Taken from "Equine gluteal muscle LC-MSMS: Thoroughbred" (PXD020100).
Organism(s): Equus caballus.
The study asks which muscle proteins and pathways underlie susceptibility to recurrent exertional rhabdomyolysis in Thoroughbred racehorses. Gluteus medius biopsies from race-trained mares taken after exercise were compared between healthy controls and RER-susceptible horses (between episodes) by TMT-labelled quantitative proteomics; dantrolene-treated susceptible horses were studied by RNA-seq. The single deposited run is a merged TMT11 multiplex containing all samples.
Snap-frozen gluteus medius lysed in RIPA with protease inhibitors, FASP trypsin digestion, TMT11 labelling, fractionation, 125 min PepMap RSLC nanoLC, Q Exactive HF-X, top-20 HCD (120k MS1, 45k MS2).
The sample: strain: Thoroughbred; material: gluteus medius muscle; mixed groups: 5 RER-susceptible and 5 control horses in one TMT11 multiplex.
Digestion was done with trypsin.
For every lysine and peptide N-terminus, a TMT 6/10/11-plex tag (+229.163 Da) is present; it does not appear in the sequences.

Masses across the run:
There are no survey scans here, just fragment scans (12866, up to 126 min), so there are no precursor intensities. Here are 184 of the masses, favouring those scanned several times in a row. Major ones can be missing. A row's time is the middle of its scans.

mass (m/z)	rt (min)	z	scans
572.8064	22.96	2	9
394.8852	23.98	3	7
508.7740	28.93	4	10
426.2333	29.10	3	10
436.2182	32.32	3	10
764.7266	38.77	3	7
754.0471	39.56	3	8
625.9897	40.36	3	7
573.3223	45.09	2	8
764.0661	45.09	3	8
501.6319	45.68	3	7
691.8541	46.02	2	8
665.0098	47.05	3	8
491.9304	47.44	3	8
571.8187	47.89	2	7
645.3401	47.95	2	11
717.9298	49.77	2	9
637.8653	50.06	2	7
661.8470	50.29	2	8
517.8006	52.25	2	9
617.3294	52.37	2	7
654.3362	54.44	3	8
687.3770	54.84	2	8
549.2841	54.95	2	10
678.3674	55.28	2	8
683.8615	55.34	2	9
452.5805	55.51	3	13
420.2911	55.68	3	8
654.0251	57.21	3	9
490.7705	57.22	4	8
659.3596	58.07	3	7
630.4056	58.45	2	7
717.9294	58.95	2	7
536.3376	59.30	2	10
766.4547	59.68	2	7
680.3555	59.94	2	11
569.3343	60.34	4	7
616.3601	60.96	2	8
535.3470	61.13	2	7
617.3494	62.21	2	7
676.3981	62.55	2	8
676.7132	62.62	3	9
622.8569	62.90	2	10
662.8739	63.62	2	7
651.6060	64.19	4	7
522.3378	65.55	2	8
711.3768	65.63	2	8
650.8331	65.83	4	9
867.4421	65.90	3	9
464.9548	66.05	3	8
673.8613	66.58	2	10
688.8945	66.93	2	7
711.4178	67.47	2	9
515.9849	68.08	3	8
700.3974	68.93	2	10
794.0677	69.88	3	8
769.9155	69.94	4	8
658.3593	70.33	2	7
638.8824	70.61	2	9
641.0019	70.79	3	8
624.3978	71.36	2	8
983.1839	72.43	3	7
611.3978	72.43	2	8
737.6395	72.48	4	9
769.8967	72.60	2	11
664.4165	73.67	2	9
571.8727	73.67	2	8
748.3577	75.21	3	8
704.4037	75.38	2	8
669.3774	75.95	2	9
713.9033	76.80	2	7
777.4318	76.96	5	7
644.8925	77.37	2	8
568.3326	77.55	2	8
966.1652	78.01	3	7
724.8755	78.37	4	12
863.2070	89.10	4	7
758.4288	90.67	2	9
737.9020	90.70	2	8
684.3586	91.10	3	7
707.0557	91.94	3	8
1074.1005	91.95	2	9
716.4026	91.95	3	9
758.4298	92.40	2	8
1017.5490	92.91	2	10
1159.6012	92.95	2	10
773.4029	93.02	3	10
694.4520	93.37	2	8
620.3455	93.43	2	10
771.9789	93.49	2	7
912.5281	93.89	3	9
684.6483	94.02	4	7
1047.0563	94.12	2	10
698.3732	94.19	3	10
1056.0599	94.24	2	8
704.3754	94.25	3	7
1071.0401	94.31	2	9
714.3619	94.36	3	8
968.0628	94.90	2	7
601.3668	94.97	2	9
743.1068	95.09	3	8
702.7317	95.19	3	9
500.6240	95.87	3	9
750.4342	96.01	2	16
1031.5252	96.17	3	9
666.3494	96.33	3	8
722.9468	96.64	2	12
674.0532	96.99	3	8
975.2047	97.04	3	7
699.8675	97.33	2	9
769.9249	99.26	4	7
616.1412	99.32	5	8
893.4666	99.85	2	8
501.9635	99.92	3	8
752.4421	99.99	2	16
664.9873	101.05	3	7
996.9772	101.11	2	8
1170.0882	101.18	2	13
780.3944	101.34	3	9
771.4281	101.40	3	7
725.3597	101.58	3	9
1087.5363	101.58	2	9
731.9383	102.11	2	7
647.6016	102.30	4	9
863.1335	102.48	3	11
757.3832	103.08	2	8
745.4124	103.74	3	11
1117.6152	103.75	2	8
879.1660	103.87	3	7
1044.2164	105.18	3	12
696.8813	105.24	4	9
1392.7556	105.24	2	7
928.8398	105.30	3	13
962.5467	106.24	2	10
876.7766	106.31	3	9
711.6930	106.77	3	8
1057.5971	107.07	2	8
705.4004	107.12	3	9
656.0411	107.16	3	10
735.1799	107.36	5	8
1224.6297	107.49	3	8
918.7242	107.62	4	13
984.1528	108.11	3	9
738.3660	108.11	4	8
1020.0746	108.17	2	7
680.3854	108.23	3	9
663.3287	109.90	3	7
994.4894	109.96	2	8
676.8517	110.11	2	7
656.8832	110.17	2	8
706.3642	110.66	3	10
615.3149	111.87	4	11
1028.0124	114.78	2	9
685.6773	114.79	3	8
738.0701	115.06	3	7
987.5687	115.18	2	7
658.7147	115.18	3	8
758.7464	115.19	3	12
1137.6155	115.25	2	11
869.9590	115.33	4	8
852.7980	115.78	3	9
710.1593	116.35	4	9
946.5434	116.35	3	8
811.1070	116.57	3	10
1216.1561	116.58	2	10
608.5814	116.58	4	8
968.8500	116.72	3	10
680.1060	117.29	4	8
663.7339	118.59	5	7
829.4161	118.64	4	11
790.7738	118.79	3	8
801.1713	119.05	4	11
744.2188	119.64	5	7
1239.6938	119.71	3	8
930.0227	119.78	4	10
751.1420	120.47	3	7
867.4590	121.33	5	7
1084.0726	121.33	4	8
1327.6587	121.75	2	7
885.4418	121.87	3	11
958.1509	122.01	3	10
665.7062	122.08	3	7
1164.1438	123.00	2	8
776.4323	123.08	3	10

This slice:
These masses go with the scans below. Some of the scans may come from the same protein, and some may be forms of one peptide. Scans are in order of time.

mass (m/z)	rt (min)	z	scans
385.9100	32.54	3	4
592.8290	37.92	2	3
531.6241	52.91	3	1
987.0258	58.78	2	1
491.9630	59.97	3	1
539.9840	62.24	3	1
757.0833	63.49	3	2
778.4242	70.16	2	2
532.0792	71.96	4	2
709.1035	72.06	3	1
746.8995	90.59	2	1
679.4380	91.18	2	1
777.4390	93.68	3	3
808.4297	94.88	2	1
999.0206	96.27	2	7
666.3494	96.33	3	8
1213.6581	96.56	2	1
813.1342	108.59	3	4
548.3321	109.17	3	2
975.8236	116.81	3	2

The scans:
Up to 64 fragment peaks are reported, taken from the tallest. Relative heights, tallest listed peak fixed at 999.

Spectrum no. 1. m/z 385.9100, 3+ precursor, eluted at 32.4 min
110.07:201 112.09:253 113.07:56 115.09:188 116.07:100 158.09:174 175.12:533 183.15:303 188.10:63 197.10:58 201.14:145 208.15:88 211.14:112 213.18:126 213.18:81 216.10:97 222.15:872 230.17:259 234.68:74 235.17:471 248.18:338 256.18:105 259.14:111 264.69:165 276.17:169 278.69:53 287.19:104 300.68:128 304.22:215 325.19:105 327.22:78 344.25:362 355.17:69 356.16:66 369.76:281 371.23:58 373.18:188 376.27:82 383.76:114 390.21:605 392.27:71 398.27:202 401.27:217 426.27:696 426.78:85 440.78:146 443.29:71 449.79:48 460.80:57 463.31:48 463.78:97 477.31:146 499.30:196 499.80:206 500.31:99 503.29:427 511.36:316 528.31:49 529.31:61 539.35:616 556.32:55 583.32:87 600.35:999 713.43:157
First choice: GRIPINTR
Confidence: very high, 99%
Protein: Dihydrolipoyl dehydrogenase (DLD, F6U3F1)
Fragment annotation: 112.09 (imm. R-NH3), 158.09 (y1-NH3), 175.12 (y1), 183.15 (internal IP-CO), 188.10 (internal NT-CO), 211.14 (internal IP), 216.10 (internal NT), 222.15 (b2(2+)), 230.17 (whole tag), 259.14 (y2-NH3), 276.17 (y2), 278.69 (b3(2+)), 287.19 (b1), 300.68 (y5(2+)), 325.19 (internal PIN), 327.22 (b4(2+)), 373.18 (y3-NH3), 383.76 (b5(2+)), 390.21 (y3), 426.27 (b2-NH3), 440.78 (b6(2+)), 443.29 (b2), 503.29 (y4), 539.35 (b3-NH3), 583.32 (y5-NH3), 600.35 (y5), 713.43 (y6)

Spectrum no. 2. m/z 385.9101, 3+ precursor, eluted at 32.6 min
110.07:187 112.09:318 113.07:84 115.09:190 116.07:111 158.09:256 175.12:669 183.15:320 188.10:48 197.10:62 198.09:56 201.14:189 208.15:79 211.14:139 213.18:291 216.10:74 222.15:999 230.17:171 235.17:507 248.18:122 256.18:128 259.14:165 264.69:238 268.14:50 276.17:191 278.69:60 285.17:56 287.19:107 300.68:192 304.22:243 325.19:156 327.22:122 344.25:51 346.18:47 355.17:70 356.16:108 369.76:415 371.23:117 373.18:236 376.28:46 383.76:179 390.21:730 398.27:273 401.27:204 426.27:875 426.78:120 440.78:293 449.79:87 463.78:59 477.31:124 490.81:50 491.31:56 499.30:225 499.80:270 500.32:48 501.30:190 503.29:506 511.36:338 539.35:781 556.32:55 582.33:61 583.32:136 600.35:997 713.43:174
The same precursor as scan 1 and at about the same time. Recurring here: scan 1's b6(2+), y1, y2, y3, y4, y5, y5(2+) and y6.
First choice: GRIPINTR
Confidence: very high, 99%
Protein: Dihydrolipoyl dehydrogenase (DLD, F6U3F1)
Fragment annotation: 112.09 (imm. R-NH3), 158.09 (y1-NH3), 175.12 (y1), 183.15 (internal IP-CO), 188.10 (internal NT-CO), 198.09 (internal NT-H2O), 211.14 (internal IP), 216.10 (internal NT), 222.15 (b2(2+)), 230.17 (whole tag), 259.14 (y2-NH3), 276.17 (y2), 278.69 (b3(2+)), 287.19 (b1), 300.68 (y5(2+)), 325.19 (internal PIN), 327.22 (b4(2+)), 373.18 (y3-NH3), 383.76 (b5(2+)), 390.21 (y3), 426.27 (b2-NH3), 440.78 (b6(2+)), 491.31 (b7(2+)), 503.29 (y4), 539.35 (b3-NH3), 582.33 (y5-H2O), 583.32 (y5-NH3), 600.35 (y5), 713.43 (y6)

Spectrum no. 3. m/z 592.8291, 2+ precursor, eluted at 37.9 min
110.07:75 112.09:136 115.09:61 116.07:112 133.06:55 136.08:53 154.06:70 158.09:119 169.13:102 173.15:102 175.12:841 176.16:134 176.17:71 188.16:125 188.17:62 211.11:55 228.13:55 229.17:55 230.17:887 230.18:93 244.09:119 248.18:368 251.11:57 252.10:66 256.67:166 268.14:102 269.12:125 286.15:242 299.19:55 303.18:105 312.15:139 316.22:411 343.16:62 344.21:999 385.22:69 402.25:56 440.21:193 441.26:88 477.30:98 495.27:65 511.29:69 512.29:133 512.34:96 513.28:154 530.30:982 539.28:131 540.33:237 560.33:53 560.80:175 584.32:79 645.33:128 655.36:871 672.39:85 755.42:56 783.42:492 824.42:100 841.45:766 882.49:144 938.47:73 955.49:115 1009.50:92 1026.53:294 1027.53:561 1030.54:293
First choice: NPVDQVQR
Confidence: very high, 99%
Protein: Haptoglobin (LOC100067869, F6XWM5)
Fragment annotation: 112.09 (imm. R-NH3), 158.09 (y1-NH3), 175.12 (y1), 228.13 (internal QV), 230.17 (whole tag), 244.09 (internal DQ), 286.15 (y2-NH3), 303.18 (y2), 312.15 (internal PVD), 316.22 (a1), 343.16 (internal VDQ), 344.21 (b1), 385.22 (y3-NH3), 402.25 (y3), 440.21 (internal PVDQ), 441.26 (b2), 512.29 (y4-H2O), 512.34 (a3), 513.28 (y4-NH3), 530.30 (y4), 539.28 (internal PVDQV), 540.33 (b3), 584.32 (precursor-NH3(2+)), 645.33 (y5), 655.36 (b4), 755.42 (a5), 783.42 (b5), 824.42 (y7-NH3), 841.45 (y7), 882.49 (b6)

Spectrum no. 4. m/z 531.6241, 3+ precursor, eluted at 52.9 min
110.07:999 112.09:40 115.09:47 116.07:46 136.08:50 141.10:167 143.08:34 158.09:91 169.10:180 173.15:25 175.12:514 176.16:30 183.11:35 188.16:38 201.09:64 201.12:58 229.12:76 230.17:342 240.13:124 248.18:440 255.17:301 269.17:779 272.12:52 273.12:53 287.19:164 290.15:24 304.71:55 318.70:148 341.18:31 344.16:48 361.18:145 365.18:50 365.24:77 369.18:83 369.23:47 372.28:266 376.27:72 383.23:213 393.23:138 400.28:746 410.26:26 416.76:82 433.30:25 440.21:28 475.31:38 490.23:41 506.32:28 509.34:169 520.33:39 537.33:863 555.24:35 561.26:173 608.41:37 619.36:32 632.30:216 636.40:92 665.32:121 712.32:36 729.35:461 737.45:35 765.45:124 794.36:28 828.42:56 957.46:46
First choice: GIHVEVPAAEADR
Confidence: very high, 99%
Protein: Electron transfer flavoprotein subunit beta (ETFB, A0A9L0R4M4)
Fragment annotation: 110.07 (imm. H), 112.09 (imm. R-NH3), 115.09 (internal AA-CO), 141.10 (internal PA-CO), 143.08 (internal AA), 158.09 (y1-NH3), 169.10 (internal PA), 175.12 (y1), 201.09 (internal AE), 201.12 (internal VE-CO), 229.12 (internal VE), 230.17 (whole tag), 240.13 (internal PAA), 269.17 (b3(2+)), 272.12 (internal AAE), 273.12 (y2-NH3), 287.19 (b1), 290.15 (y2), 318.70 (b4(2+)), 344.16 (y3-NH3), 361.18 (y3), 365.18 (y7(2+)), 369.18 (internal PAAE), 372.28 (a2), 383.23 (b5(2+)), 400.28 (b2), 440.21 (internal PAAEA), 490.23 (y4), 509.34 (a3), 537.33 (b3), 555.24 (internal PAAEAD), 561.26 (y5), 608.41 (a4), 632.30 (y6), 636.40 (b4), 712.32 (y7-NH3), 729.35 (y7), 737.45 (a5), 765.45 (b5), 828.42 (y8), 957.46 (y9)

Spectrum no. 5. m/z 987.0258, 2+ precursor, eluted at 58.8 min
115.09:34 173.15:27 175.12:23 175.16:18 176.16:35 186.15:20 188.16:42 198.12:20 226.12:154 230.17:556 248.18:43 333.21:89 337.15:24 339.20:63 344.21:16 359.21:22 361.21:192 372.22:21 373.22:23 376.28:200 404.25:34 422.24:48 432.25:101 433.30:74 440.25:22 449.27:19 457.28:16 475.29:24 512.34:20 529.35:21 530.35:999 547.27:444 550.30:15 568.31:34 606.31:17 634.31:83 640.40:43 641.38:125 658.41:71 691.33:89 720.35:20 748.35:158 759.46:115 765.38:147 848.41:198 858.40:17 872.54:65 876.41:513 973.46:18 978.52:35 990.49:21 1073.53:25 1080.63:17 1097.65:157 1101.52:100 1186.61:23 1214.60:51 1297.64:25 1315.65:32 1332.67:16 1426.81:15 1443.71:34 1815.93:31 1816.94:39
First choice: MADSGGQPQLTQPGK
Confidence: very high, 99%
Protein: Protein NDRG2 (NDRG2, A0A5F5PPS4)
Fragment annotation: 198.12 (internal QP-CO), 226.12 (internal QP), 230.17 (whole tag), 333.21 (a1), 339.20 (internal PQL), 361.21 (b1), 376.28 (y1), 404.25 (a2), 432.25 (b2), 433.30 (y2), 440.25 (internal PQLT), 512.34 (y3-H2O), 530.35 (y3), 547.27 (b3), 568.31 (internal PQLTQ), 606.31 (a4), 634.31 (b4), 640.40 (y4-H2O), 641.38 (y4-NH3), 658.41 (y4), 691.33 (b5), 720.35 (a6), 748.35 (b6), 759.46 (y5), 848.41 (a7), 858.40 (b7-H2O), 872.54 (y6), 876.41 (b7), 973.46 (b8), 978.52 (precursor-NH3(2+)), 1073.53 (a9), 1080.63 (y8-NH3), 1097.65 (y8), 1101.52 (b9), 1186.61 (a10), 1214.60 (b10), 1297.64 (b11-H2O), 1315.65 (b11), 1443.71 (b12)

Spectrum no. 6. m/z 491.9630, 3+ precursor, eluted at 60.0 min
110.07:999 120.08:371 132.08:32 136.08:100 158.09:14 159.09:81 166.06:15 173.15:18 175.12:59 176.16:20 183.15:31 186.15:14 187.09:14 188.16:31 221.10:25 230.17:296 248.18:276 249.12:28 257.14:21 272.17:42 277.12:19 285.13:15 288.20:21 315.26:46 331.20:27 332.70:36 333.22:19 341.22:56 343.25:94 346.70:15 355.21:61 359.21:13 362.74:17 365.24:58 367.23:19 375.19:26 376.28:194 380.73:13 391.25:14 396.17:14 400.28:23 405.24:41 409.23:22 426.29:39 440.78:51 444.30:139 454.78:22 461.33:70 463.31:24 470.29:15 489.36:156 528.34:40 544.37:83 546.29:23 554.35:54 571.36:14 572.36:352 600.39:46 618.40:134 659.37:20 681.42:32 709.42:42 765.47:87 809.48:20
First choice: ITQHFELK
Confidence: very high, 99%
Protein: GTP:AMP phosphotransferase AK3, mitochondrial (AK3, A0A5F5PGT1)
Fragment annotation: 110.07 (imm. H), 120.08 (imm. F), 230.17 (whole tag), 249.12 (internal FE-CO), 257.14 (internal HF-CO), 277.12 (internal FE), 285.13 (internal HF), 315.26 (a1), 343.25 (b1), 346.70 (b4-NH3(2+)), 355.21 (b4(2+)), 376.28 (y1), 426.29 (b2-H2O), 444.30 (b2), 489.36 (y2), 544.37 (a3), 554.35 (b3-H2O), 572.36 (b3), 600.39 (y3-H2O), 618.40 (y3), 681.42 (a4), 709.42 (b4), 765.47 (y4)

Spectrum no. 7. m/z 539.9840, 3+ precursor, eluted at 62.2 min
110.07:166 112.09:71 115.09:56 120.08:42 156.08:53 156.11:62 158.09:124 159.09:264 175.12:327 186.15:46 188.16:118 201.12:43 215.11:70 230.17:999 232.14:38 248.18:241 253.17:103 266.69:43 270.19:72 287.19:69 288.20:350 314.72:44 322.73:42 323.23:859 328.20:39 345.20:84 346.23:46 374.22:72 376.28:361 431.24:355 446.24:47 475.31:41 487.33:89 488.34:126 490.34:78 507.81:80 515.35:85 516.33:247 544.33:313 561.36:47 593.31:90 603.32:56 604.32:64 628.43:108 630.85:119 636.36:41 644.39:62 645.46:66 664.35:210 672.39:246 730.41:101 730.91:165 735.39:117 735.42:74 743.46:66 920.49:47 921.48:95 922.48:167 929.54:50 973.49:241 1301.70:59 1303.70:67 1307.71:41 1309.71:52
First choice: GSGIQWDLRK
Confidence: very high, 99%
Protein: NADH dehydrogenase [ubiquinone] iron-sulfur protein 2, mitochondrial (NDUFS2, A0A9L0SFL8)
Fragment annotation: 112.09 (imm. R-NH3), 159.09 (imm. W), 230.17 (whole tag), 266.69 (y2(2+)), 287.19 (b1), 314.72 (y3-NH3(2+)), 323.23 (y3(2+)), 346.23 (a2), 374.22 (b2), 376.28 (y1), 431.24 (b3), 515.35 (y2-NH3), 516.33 (a4), 544.33 (b4), 628.43 (y3-NH3), 644.39 (a5), 645.46 (y3), 672.39 (b5), 743.46 (y4-NH3), 929.54 (y5-NH3), 973.49 (b7)
Looks chimeric with: DTFAALGR, 2+, precursor 540.30. Ions: 175.12 (y1), 232.14 (y2), 446.24 (b2), 593.31 (b3), 664.35 (b4), 735.39 (b5), 735.42 (y7)

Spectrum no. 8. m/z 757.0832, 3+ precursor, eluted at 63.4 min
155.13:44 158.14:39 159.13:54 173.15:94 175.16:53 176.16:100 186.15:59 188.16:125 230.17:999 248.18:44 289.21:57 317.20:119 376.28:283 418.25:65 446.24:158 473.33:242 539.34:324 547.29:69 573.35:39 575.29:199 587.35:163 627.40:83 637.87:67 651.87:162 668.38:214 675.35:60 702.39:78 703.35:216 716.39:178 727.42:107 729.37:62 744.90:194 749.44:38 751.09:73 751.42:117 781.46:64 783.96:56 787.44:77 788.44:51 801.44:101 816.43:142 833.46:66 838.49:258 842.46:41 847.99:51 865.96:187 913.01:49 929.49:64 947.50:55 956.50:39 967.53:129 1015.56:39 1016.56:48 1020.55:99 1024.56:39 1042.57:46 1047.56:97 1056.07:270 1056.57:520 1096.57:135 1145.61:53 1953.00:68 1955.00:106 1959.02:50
First choice: SEEQLKEEGIEYK
Confidence: very high, 99%
Protein: Dihydrolipoyl dehydrogenase (DLD, F6U3F1)
Fragment annotation: 230.17 (whole tag), 289.21 (a1), 317.20 (b1), 376.28 (y1), 418.25 (a2), 446.24 (b2), 539.34 (y2), 547.29 (a3), 575.29 (b3), 587.35 (b6(2+)), 651.87 (b7(2+)), 668.38 (y3), 675.35 (a4), 703.35 (b4), 716.39 (b8(2+)), 727.42 (y8(2+)), 744.90 (b9(2+)), 751.09 (precursor-H2O(3+)), 751.42 (precursor-NH3(3+)), 781.46 (y4), 783.96 (y9(2+)), 788.44 (a5), 801.44 (b10(2+)), 816.43 (b5), 838.49 (y5), 847.99 (y10(2+)), 865.96 (b11(2+)), 947.50 (b12(2+)), 967.53 (y6), 1096.57 (y7)
Looks chimeric with: ANAENISIPK, 2+, precursor 757.94. Ions: 473.33 (y2), 729.37 (b5), 842.46 (b6), 929.49 (b7), 1042.57 (b8)

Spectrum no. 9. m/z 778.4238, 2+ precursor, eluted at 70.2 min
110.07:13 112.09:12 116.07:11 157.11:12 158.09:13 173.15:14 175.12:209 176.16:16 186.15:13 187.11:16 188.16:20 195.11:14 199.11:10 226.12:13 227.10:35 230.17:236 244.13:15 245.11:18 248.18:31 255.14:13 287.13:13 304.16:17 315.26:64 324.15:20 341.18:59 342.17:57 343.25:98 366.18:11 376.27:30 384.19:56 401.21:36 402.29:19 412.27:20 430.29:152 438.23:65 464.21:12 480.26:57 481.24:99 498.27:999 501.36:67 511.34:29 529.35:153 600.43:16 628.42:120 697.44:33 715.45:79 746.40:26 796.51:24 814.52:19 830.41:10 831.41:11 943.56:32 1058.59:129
First choice: LSVVSVEDPPER
Confidence: very high, 99%
Protein: Electron transfer flavoprotein subunit beta (ETFB, A0A9L0R4M4)
Fragment annotation: 112.09 (imm. R-NH3), 157.11 (y1-H2O), 158.09 (y1-NH3), 175.12 (y1), 187.11 (internal SV), 195.11 (internal PP), 199.11 (internal PE-CO), 227.10 (internal PE), 230.17 (whole tag), 287.13 (y2-NH3), 304.16 (y2), 315.26 (a1), 324.15 (internal PPE), 343.25 (b1), 384.19 (y3-NH3), 401.21 (y3), 402.29 (a2), 412.27 (b2-H2O), 430.29 (b2), 480.26 (y4-H2O), 481.24 (y4-NH3), 498.27 (y4), 501.36 (a3), 511.34 (b3-H2O), 529.35 (b3), 600.43 (a4), 628.42 (b4), 697.44 (b5-H2O), 715.45 (b5), 796.51 (b6-H2O), 814.52 (b6), 943.56 (b7), 1058.59 (b8)

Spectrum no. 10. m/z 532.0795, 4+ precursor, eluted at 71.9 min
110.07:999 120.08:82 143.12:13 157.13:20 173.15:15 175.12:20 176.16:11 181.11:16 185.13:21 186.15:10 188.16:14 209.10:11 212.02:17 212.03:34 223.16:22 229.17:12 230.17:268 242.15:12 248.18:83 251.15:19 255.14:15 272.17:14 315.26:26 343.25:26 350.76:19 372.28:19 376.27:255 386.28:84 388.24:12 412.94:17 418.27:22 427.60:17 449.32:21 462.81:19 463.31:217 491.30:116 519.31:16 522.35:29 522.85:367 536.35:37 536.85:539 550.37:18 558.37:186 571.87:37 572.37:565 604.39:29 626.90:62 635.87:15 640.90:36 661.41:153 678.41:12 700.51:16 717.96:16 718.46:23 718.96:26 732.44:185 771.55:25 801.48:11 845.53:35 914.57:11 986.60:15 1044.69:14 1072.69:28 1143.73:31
First choice: IKAPGFAHLAGLDK
Confidence: very high, 99%
Protein: NADH dehydrogenase [ubiquinone] iron-sulfur protein 2, mitochondrial (NDUFS2, A0A9L0SFL8)
Fragment annotation: 110.07 (imm. H), 120.08 (imm. F), 157.13 (internal LA-CO), 181.11 (internal AH-CO), 185.13 (internal LA), 209.10 (internal AH), 223.16 (internal HL-CO), 230.17 (whole tag), 242.15 (internal LAG), 251.15 (internal HL), 315.26 (a1), 343.25 (b1), 350.76 (b2(2+)), 376.27 (y1), 386.28 (b3(2+)), 427.60 (b8(3+)), 463.31 (b5(2+)), 491.30 (y2), 536.85 (b6(2+)), 572.37 (b7(2+)), 604.39 (y3), 640.90 (b8(2+)), 661.41 (y4), 700.51 (b2), 732.44 (y5), 771.55 (b3), 845.53 (y6), 1044.69 (a6), 1072.69 (b6), 1143.73 (b7)

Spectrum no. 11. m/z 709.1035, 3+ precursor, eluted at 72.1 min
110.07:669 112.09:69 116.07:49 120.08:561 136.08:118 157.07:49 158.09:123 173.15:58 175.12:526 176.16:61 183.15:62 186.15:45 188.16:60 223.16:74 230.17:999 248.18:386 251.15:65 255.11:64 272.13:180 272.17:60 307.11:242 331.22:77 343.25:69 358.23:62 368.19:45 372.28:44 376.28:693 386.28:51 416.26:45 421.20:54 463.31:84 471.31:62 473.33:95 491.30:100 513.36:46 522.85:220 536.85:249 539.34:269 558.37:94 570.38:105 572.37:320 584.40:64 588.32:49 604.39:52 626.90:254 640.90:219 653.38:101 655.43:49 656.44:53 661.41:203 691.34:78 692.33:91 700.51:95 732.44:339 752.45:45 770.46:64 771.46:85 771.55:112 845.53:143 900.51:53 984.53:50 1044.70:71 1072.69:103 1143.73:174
Same neutral mass as scan 10, in a different charge state and at about the same time. Shared peaks include scan 10's b7(2+), b8(2+), y1, y2, y3, y4, y5 and y6.
First choice: IKAPGFAHLAGLDK
Confidence: very high, 99%
Protein: NADH dehydrogenase [ubiquinone] iron-sulfur protein 2, mitochondrial (NDUFS2, A0A9L0SFL8)
Fragment annotation: 110.07 (imm. H), 120.08 (imm. F), 223.16 (internal HL-CO), 230.17 (whole tag), 251.15 (internal HL), 343.25 (b1), 376.28 (y1), 386.28 (b3(2+)), 463.31 (b5(2+)), 491.30 (y2), 536.85 (b6(2+)), 572.37 (b7(2+)), 604.39 (y3), 640.90 (b8(2+)), 661.41 (y4), 700.51 (b2), 732.44 (y5), 771.55 (b3), 845.53 (y6), 1044.70 (a6), 1072.69 (b6), 1143.73 (b7)

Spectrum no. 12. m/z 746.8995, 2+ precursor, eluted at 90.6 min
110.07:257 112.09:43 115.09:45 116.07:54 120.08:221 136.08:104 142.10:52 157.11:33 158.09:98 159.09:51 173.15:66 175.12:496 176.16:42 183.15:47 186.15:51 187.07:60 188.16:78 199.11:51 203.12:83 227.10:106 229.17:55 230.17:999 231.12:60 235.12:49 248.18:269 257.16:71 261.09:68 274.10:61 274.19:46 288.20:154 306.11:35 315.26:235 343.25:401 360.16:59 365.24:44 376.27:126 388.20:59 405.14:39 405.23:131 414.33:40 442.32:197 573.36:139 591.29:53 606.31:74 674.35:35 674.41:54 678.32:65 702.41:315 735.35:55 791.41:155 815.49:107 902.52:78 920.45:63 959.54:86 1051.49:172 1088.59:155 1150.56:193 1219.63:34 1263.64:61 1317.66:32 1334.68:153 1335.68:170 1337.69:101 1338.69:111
First choice: LVMELSGEMVR
Confidence: very high, 99%
Protein: NADH dehydrogenase [ubiquinone] iron-sulfur protein 2, mitochondrial (NDUFS2, A0A9L0SFL8)
Fragment annotation: 112.09 (imm. R-NH3), 157.11 (y1-H2O), 158.09 (y1-NH3), 175.12 (y1), 187.07 (internal GE), 203.12 (internal VM-CO), 230.17 (whole tag), 231.12 (internal VM), 257.16 (y2-NH3), 261.09 (internal ME), 274.10 (internal SGE), 274.19 (y2), 315.26 (a1), 343.25 (b1), 360.16 (internal VME), 388.20 (y3-NH3), 405.14 (internal SGEM), 405.23 (y3), 414.33 (a2), 442.32 (b2), 573.36 (b3), 591.29 (y5), 674.41 (a4), 678.32 (y6), 702.41 (b4), 791.41 (y7), 815.49 (b5), 902.52 (b6), 920.45 (y8), 959.54 (b7), 1051.49 (y9), 1088.59 (b8), 1150.56 (y10), 1219.63 (b9)

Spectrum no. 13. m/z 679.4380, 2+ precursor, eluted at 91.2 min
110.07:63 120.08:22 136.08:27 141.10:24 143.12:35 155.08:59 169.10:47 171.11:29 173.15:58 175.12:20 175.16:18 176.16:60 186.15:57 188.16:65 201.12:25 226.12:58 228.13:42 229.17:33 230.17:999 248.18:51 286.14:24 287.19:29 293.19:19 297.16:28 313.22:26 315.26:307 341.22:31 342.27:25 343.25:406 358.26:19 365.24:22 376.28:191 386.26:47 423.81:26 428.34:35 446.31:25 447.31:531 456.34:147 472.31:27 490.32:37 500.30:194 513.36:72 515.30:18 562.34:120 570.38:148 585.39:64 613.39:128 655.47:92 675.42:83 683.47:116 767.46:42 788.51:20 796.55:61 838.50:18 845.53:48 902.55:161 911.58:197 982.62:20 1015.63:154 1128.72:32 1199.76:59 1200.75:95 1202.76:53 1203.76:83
First choice: IIGGLLDAK
Confidence: very high, 99%
Protein: Haptoglobin (LOC100067869, F6XWM5)
Fragment annotation: 143.12 (internal IG-CO), 171.11 (internal IG), 228.13 (internal IGG), 230.17 (whole tag), 315.26 (a1), 341.22 (internal IGGL), 343.25 (b1), 358.26 (y1-H2O), 376.28 (y1), 428.34 (a2), 447.31 (y2), 456.34 (b2), 513.36 (b3), 562.34 (y3), 570.38 (b4), 655.47 (a5), 675.42 (y4), 683.47 (b5), 788.51 (y5), 796.55 (b6), 845.53 (y6), 902.55 (y7), 911.58 (b7), 982.62 (b8), 1015.63 (y8)

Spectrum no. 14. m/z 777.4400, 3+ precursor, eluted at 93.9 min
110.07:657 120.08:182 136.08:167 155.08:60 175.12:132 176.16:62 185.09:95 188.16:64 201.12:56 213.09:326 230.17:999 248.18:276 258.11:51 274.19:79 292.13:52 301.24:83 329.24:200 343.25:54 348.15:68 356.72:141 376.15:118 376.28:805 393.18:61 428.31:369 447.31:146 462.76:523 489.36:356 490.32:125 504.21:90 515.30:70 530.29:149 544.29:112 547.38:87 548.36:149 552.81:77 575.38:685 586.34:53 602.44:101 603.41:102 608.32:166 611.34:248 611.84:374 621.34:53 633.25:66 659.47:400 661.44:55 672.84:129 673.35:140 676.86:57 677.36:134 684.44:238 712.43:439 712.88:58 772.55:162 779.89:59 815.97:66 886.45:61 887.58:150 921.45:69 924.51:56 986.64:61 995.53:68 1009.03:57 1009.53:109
First choice: VVFHPDYQEVDIGLIK
Confidence: very high, 99%
Protein: Haptoglobin (LOC100067869, F6XWM5)
Fragment annotation: 110.07 (imm. H), 120.08 (imm. F), 136.08 (imm. Y), 185.09 (internal PD-CO), 213.09 (internal PD), 230.17 (whole tag), 258.11 (internal QE), 292.13 (internal YQ), 301.24 (a1), 329.24 (b1), 356.72 (b4(2+)), 376.15 (internal PDY), 376.28 (y1), 428.31 (b2), 462.76 (b6(2+)), 489.36 (y2), 504.21 (internal PDYQ), 544.29 (b7(2+)), 547.38 (a3), 575.38 (b3), 602.44 (y3), 608.32 (b8(2+)), 633.25 (internal PDYQE), 659.47 (y4), 672.84 (b9(2+)), 673.35 (b9(2+)+i), 684.44 (a4), 712.43 (b4), 772.55 (y5), 779.89 (b11(2+)), 887.58 (y6), 924.51 (b6), 986.64 (y7)

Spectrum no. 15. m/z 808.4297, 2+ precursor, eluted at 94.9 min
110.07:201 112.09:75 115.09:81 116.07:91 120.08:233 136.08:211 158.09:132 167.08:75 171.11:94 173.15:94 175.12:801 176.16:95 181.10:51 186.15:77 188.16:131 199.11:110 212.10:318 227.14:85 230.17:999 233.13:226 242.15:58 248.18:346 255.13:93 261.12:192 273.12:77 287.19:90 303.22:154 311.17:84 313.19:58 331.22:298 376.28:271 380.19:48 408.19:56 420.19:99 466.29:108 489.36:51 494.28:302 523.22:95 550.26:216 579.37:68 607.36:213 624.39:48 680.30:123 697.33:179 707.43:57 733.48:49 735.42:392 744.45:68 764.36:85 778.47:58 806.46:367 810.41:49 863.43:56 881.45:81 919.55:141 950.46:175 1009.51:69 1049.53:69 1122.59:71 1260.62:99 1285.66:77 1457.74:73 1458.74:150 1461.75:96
First choice: TYLQALPYFDR
Confidence: very high, 99%
Protein: NADH dehydrogenase [ubiquinone] iron-sulfur protein 2, mitochondrial (NDUFS2, A0A9L0SFL8)
Fragment annotation: 112.09 (imm. R-NH3), 120.08 (imm. F), 136.08 (imm. Y), 158.09 (y1-NH3), 175.12 (y1), 230.17 (whole tag), 233.13 (internal PY-CO), 242.15 (internal LQ), 261.12 (internal PY), 273.12 (y2-NH3), 303.22 (a1), 313.19 (internal LQA), 331.22 (b1), 408.19 (internal PYF), 420.19 (y3-NH3), 466.29 (a2), 494.28 (b2), 523.22 (internal PYFD), 579.37 (a3), 607.36 (b3), 680.30 (y5-NH3), 697.33 (y5), 707.43 (a4), 735.42 (b4), 778.47 (a5), 806.46 (b5), 810.41 (y6), 881.45 (y7), 919.55 (b6), 1009.51 (y8), 1122.59 (y9), 1285.66 (y10)

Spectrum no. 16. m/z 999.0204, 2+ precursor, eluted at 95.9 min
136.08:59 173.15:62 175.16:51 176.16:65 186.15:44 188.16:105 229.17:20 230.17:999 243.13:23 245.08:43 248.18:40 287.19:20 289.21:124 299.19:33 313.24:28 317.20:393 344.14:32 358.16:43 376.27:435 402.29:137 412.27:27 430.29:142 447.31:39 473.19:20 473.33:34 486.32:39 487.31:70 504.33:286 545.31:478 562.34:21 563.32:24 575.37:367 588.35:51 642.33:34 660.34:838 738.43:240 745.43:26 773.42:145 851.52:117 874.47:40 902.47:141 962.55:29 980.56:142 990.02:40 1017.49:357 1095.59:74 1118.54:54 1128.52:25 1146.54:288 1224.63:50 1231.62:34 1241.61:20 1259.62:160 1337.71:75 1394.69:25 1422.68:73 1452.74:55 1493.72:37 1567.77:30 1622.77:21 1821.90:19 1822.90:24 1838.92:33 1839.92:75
First choice: VTQEGSAYEWLQK
Confidence: low, 45%
Protein: Enoyl-[acyl-carrier-protein] reductase, mitochondrial (MECR, F6VK27), if the peptide is right
Fragment annotation: 136.08 (imm. Y), 376.27 (y1), 402.29 (a2), 412.27 (b2-H2O), 430.29 (b2), 487.31 (y2-NH3), 504.33 (y2), 874.47 (a7), 902.47 (b7), 990.02 (precursor-H2O(2+)), 1095.59 (y6), 1422.68 (y10-NH3), 1493.72 (b11), 1567.77 (y11)

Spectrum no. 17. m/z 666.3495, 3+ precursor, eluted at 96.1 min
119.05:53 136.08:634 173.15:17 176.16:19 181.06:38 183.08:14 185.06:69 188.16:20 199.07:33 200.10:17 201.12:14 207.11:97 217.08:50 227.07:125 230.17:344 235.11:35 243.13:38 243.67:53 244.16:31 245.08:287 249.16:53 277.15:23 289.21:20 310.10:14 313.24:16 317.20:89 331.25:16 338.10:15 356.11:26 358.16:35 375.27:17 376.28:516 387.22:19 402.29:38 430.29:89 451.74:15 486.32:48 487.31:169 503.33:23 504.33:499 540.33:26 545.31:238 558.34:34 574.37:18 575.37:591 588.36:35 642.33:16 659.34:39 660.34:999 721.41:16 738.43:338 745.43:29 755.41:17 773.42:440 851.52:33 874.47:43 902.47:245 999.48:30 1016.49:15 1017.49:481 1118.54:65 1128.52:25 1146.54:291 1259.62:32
First choice: VTQEGSAYEWLQK
Confidence: moderate, 70%
Protein: Enoyl-[acyl-carrier-protein] reductase, mitochondrial (MECR, F6VK27), if the peptide is right
Fragment annotation: 136.08 (imm. Y), 230.17 (whole tag), 244.16 (y2-NH3(2+)), 376.28 (y1), 402.29 (a2), 430.29 (b2), 486.32 (y2-H2O), 487.31 (y2-NH3), 504.33 (y2), 540.33 (b3-H2O), 558.34 (b3)

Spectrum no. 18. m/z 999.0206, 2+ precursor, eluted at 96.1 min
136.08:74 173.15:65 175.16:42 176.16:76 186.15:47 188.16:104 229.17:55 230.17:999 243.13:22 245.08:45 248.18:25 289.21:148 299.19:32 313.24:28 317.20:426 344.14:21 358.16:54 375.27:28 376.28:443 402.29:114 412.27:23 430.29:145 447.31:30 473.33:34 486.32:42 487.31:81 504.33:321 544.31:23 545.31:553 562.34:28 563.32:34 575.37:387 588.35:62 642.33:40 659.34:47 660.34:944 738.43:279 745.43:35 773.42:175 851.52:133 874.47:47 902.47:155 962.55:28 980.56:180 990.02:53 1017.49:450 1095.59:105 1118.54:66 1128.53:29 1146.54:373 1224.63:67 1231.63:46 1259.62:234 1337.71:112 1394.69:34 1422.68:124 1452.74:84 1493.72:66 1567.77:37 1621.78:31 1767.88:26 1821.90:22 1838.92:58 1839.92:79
First choice: VTQEGSAYEWLQK
Confidence: low, 40%
Protein: Enoyl-[acyl-carrier-protein] reductase, mitochondrial (MECR, F6VK27), if the peptide is right
Fragment annotation: 136.08 (imm. Y), 376.28 (y1), 402.29 (a2), 412.27 (b2-H2O), 430.29 (b2), 487.31 (y2-NH3), 504.33 (y2), 874.47 (a7), 902.47 (b7), 990.02 (precursor-H2O(2+)), 1095.59 (y6), 1422.68 (y10-NH3), 1493.72 (b11), 1567.77 (y11), 1621.78 (b12)

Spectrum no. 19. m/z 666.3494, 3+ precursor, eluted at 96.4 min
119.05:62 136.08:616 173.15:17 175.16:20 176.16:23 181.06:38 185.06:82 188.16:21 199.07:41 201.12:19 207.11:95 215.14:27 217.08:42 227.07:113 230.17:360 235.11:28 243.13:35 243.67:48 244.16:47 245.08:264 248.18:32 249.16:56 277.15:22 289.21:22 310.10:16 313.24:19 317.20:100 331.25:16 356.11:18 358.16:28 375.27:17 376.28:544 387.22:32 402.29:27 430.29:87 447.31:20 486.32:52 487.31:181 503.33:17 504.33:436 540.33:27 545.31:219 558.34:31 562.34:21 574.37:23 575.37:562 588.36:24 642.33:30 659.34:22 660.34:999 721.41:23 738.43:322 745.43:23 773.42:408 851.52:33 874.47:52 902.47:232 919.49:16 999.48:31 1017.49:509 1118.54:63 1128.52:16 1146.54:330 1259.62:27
First choice: VTQEGSAYEWLQK
Confidence: moderate, 70%
Protein: Enoyl-[acyl-carrier-protein] reductase, mitochondrial (MECR, F6VK27), if the peptide is right
Fragment annotation: 136.08 (imm. Y), 230.17 (whole tag), 244.16 (y2-NH3(2+)), 376.28 (y1), 402.29 (a2), 430.29 (b2), 486.32 (y2-H2O), 487.31 (y2-NH3), 504.33 (y2), 540.33 (b3-H2O), 558.34 (b3)

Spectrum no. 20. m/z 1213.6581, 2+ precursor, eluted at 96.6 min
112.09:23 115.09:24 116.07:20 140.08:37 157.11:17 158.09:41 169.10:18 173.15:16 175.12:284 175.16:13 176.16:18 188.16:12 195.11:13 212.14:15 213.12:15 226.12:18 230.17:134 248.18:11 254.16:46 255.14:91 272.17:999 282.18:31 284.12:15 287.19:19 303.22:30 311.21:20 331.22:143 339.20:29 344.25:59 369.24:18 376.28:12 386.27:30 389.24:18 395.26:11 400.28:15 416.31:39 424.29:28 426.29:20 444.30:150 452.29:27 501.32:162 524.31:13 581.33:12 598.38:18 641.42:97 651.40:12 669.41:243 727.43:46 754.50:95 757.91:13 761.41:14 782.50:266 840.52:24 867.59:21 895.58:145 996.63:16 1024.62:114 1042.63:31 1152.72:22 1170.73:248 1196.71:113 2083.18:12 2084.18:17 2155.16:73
First choice: RPFTQNLGLEELGIELDPR
Confidence: low, 60%
Protein: Dihydrolipoyl dehydrogenase (DLD, F6U3F1), if the peptide is right
Fragment annotation: 112.09 (imm. R-NH3), 157.11 (y1-H2O), 158.09 (y1-NH3), 175.12 (y1), 230.17 (whole tag), 254.16 (y2-H2O), 255.14 (y2-NH3), 272.17 (y2), 386.27 (b1), 757.91 (b11(2+)), 2155.16 (b17)

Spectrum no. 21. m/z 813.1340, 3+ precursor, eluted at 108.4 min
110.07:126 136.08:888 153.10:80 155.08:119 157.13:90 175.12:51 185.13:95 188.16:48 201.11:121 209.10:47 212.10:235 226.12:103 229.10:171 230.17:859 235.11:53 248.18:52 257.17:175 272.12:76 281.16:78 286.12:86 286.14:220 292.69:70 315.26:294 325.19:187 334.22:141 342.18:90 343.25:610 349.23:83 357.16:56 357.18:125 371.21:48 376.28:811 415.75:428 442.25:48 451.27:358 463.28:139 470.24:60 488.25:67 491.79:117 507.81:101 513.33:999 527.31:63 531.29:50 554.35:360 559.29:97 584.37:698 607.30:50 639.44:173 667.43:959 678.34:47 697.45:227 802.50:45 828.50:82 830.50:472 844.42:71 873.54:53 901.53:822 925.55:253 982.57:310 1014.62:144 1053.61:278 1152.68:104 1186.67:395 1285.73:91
First choice: IPNIYAIGDVVAGPMLAHK
Confidence: very high, 99%
Protein: Dihydrolipoyl dehydrogenase (DLD, F6U3F1)
Fragment annotation: 110.07 (imm. H), 136.08 (imm. Y), 155.08 (internal GP), 157.13 (internal AI-CO), 185.13 (internal AI), 201.11 (internal PM-CO), 209.10 (internal AH), 212.10 (internal PN), 226.12 (internal AGP), 229.10 (internal PM), 230.17 (whole tag), 235.11 (internal YA), 257.17 (y2(2+)), 272.12 (internal GDV), 286.12 (internal GPM), 286.14 (internal IGD), 292.69 (y3(2+)), 315.26 (a1), 325.19 (internal PNI), 342.18 (internal PML), 343.25 (b1), 349.23 (y4(2+)), 357.16 (internal AGPM), 357.18 (internal AIGD), 376.28 (y1), 463.28 (y6(2+)), 488.25 (internal PNIY), 491.79 (y7(2+)), 513.33 (y2), 527.31 (y8(2+)), 554.35 (b3), 559.29 (internal PNIYA), 584.37 (y3), 639.44 (a4), 667.43 (b4), 697.45 (y4), 802.50 (a5), 828.50 (y5), 830.50 (b5), 873.54 (a6), 901.53 (b6), 925.55 (y6), 982.57 (y7), 1014.62 (b7), 1053.61 (y8), 1152.68 (y9), 1186.67 (b9), 1285.73 (b10)

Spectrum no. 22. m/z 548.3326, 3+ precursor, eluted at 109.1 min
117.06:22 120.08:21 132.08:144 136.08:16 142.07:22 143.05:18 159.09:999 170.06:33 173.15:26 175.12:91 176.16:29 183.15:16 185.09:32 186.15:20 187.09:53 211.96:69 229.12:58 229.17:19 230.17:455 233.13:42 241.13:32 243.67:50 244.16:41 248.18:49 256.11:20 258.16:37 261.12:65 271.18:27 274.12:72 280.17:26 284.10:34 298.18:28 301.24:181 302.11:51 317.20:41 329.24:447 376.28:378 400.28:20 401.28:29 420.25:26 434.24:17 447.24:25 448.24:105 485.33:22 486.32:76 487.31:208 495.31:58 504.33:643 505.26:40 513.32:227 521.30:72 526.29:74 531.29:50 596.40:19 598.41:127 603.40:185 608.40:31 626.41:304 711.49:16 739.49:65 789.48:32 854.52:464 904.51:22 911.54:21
First choice: VPSILDWVQK
Confidence: very high, 99%
Protein: Haptoglobin (LOC100067869, F6XWM5)
Fragment annotation: 159.09 (imm. W), 185.09 (internal PS), 229.12 (internal LD), 230.17 (whole tag), 244.16 (y2-NH3(2+)), 274.12 (internal DW-CO), 280.17 (internal PSI-H2O), 298.18 (internal PSI), 301.24 (a1), 302.11 (internal DW), 329.24 (b1), 376.28 (y1), 485.33 (a3), 486.32 (y2-H2O), 487.31 (y2-NH3), 495.31 (b3-H2O), 504.33 (y2), 513.32 (b3), 526.29 (internal PSILD), 598.41 (a4), 603.40 (y3), 608.40 (b4-H2O), 626.41 (b4), 711.49 (a5), 739.49 (b5), 789.48 (y4), 854.52 (b6), 904.51 (y5)

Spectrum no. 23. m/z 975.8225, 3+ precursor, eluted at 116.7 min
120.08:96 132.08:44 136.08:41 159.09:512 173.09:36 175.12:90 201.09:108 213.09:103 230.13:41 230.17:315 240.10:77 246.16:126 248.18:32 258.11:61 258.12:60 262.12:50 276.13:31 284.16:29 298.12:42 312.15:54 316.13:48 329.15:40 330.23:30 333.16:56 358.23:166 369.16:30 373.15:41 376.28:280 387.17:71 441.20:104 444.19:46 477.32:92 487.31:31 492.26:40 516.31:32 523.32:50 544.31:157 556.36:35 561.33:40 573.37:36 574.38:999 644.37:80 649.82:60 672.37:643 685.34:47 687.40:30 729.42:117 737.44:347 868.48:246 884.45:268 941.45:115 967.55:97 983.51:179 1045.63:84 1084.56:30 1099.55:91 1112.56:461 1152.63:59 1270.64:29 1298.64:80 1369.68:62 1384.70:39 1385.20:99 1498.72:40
First choice: QWQPDVEWAEQFGGAVMYPTK
Confidence: very high, 99%
Protein: NADH dehydrogenase [ubiquinone] iron-sulfur protein 2, mitochondrial (NDUFS2, A0A9L0SFL8)
Fragment annotation: 120.08 (imm. F), 136.08 (imm. Y), 159.09 (imm. W), 173.09 (internal AE-CO), 201.09 (internal AE), 213.09 (internal PD), 230.13 (internal WA-CO), 230.17 (whole tag), 240.10 (internal EQ-H2O), 258.11 (internal EQ), 258.12 (internal WA), 262.12 (internal FGG), 276.13 (internal QF), 298.12 (internal EW-H2O), 312.15 (internal PDV), 316.13 (internal EW), 329.15 (internal AEQ), 330.23 (a1), 333.16 (internal QFG), 358.23 (b1), 369.16 (internal EWA-H2O), 376.28 (y1), 387.17 (internal EWA), 441.20 (internal PDVE), 477.32 (y2), 516.31 (a2), 544.31 (b2), 556.36 (y3-H2O), 574.38 (y3), 644.37 (a3), 672.37 (b3), 737.44 (y4), 868.48 (y5), 884.45 (b5), 967.55 (y6), 983.51 (b6), 1084.56 (a7), 1112.56 (b7), 1152.63 (y9), 1270.64 (a8), 1298.64 (b8), 1369.68 (b9), 1498.72 (b10)

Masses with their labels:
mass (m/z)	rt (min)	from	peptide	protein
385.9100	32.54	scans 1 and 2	GRIPINTR	DLD
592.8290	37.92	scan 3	NPVDQVQR	Haptoglobin (F6XWM5)
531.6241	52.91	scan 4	GIHVEVPAAEADR	ETFB
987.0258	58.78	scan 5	MADSGGQPQLTQPGK	NDRG2
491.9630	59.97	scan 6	ITQHFELK	AK3
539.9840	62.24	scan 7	GSGIQWDLRK	NDUFS2
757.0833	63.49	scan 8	SEEQLKEEGIEYK	DLD
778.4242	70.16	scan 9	LSVVSVEDPPER	ETFB
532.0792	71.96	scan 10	IKAPGFAHLAGLDK	NDUFS2
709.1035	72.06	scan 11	IKAPGFAHLAGLDK	NDUFS2
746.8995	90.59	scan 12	LVMELSGEMVR	NDUFS2
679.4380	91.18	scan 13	IIGGLLDAK	Haptoglobin (F6XWM5)
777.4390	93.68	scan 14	VVFHPDYQEVDIGLIK	Haptoglobin (F6XWM5)
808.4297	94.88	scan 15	TYLQALPYFDR	NDUFS2
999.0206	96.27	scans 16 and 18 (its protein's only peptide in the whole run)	VTQEGSAYEWLQK (only a guess)	MECR, if the peptide is right (rests on one peptide)
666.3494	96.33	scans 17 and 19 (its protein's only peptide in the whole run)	VTQEGSAYEWLQK (uncertain)	MECR, if the peptide is right (rests on one peptide)
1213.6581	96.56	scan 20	RPFTQNLGLEELGIELDPR (uncertain)	DLD, if the peptide is right
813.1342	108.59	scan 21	IPNIYAIGDVVAGPMLAHK	DLD
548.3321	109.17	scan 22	VPSILDWVQK	Haptoglobin (F6XWM5)
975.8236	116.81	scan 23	QWQPDVEWAEQFGGAVMYPTK	NDUFS2

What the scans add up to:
- Scans 1, 2, 8 and 21: 3 peptides of Dihydrolipoyl dehydrogenase (DLD, F6U3F1). These scans cover residues 335-342, 347-365 and 405-417 of its 509 residues. Scan 20 may belong here too.
- Scans 3, 13, 14 and 22: 4 peptides of Haptoglobin (LOC100067869, F6XWM5). These scans cover residues 114-130, 196-211 and 352-361 of its 366 residues.
- Scans 4 and 9: 2 peptides of Electron transfer flavoprotein subunit beta (ETFB, A0A9L0R4M4). These scans cover residues 128-140 and 264-275 of its 297 residues.
- Scans 7, 10, 11, 12, 15 and 23: 5 peptides of NADH dehydrogenase [ubiquinone] iron-sulfur protein 2, mitochondrial (NDUFS2, A0A9L0SFL8). These scans cover residues 103-123, 164-174, 195-205, 362-371 and 491-504 of its 530 residues.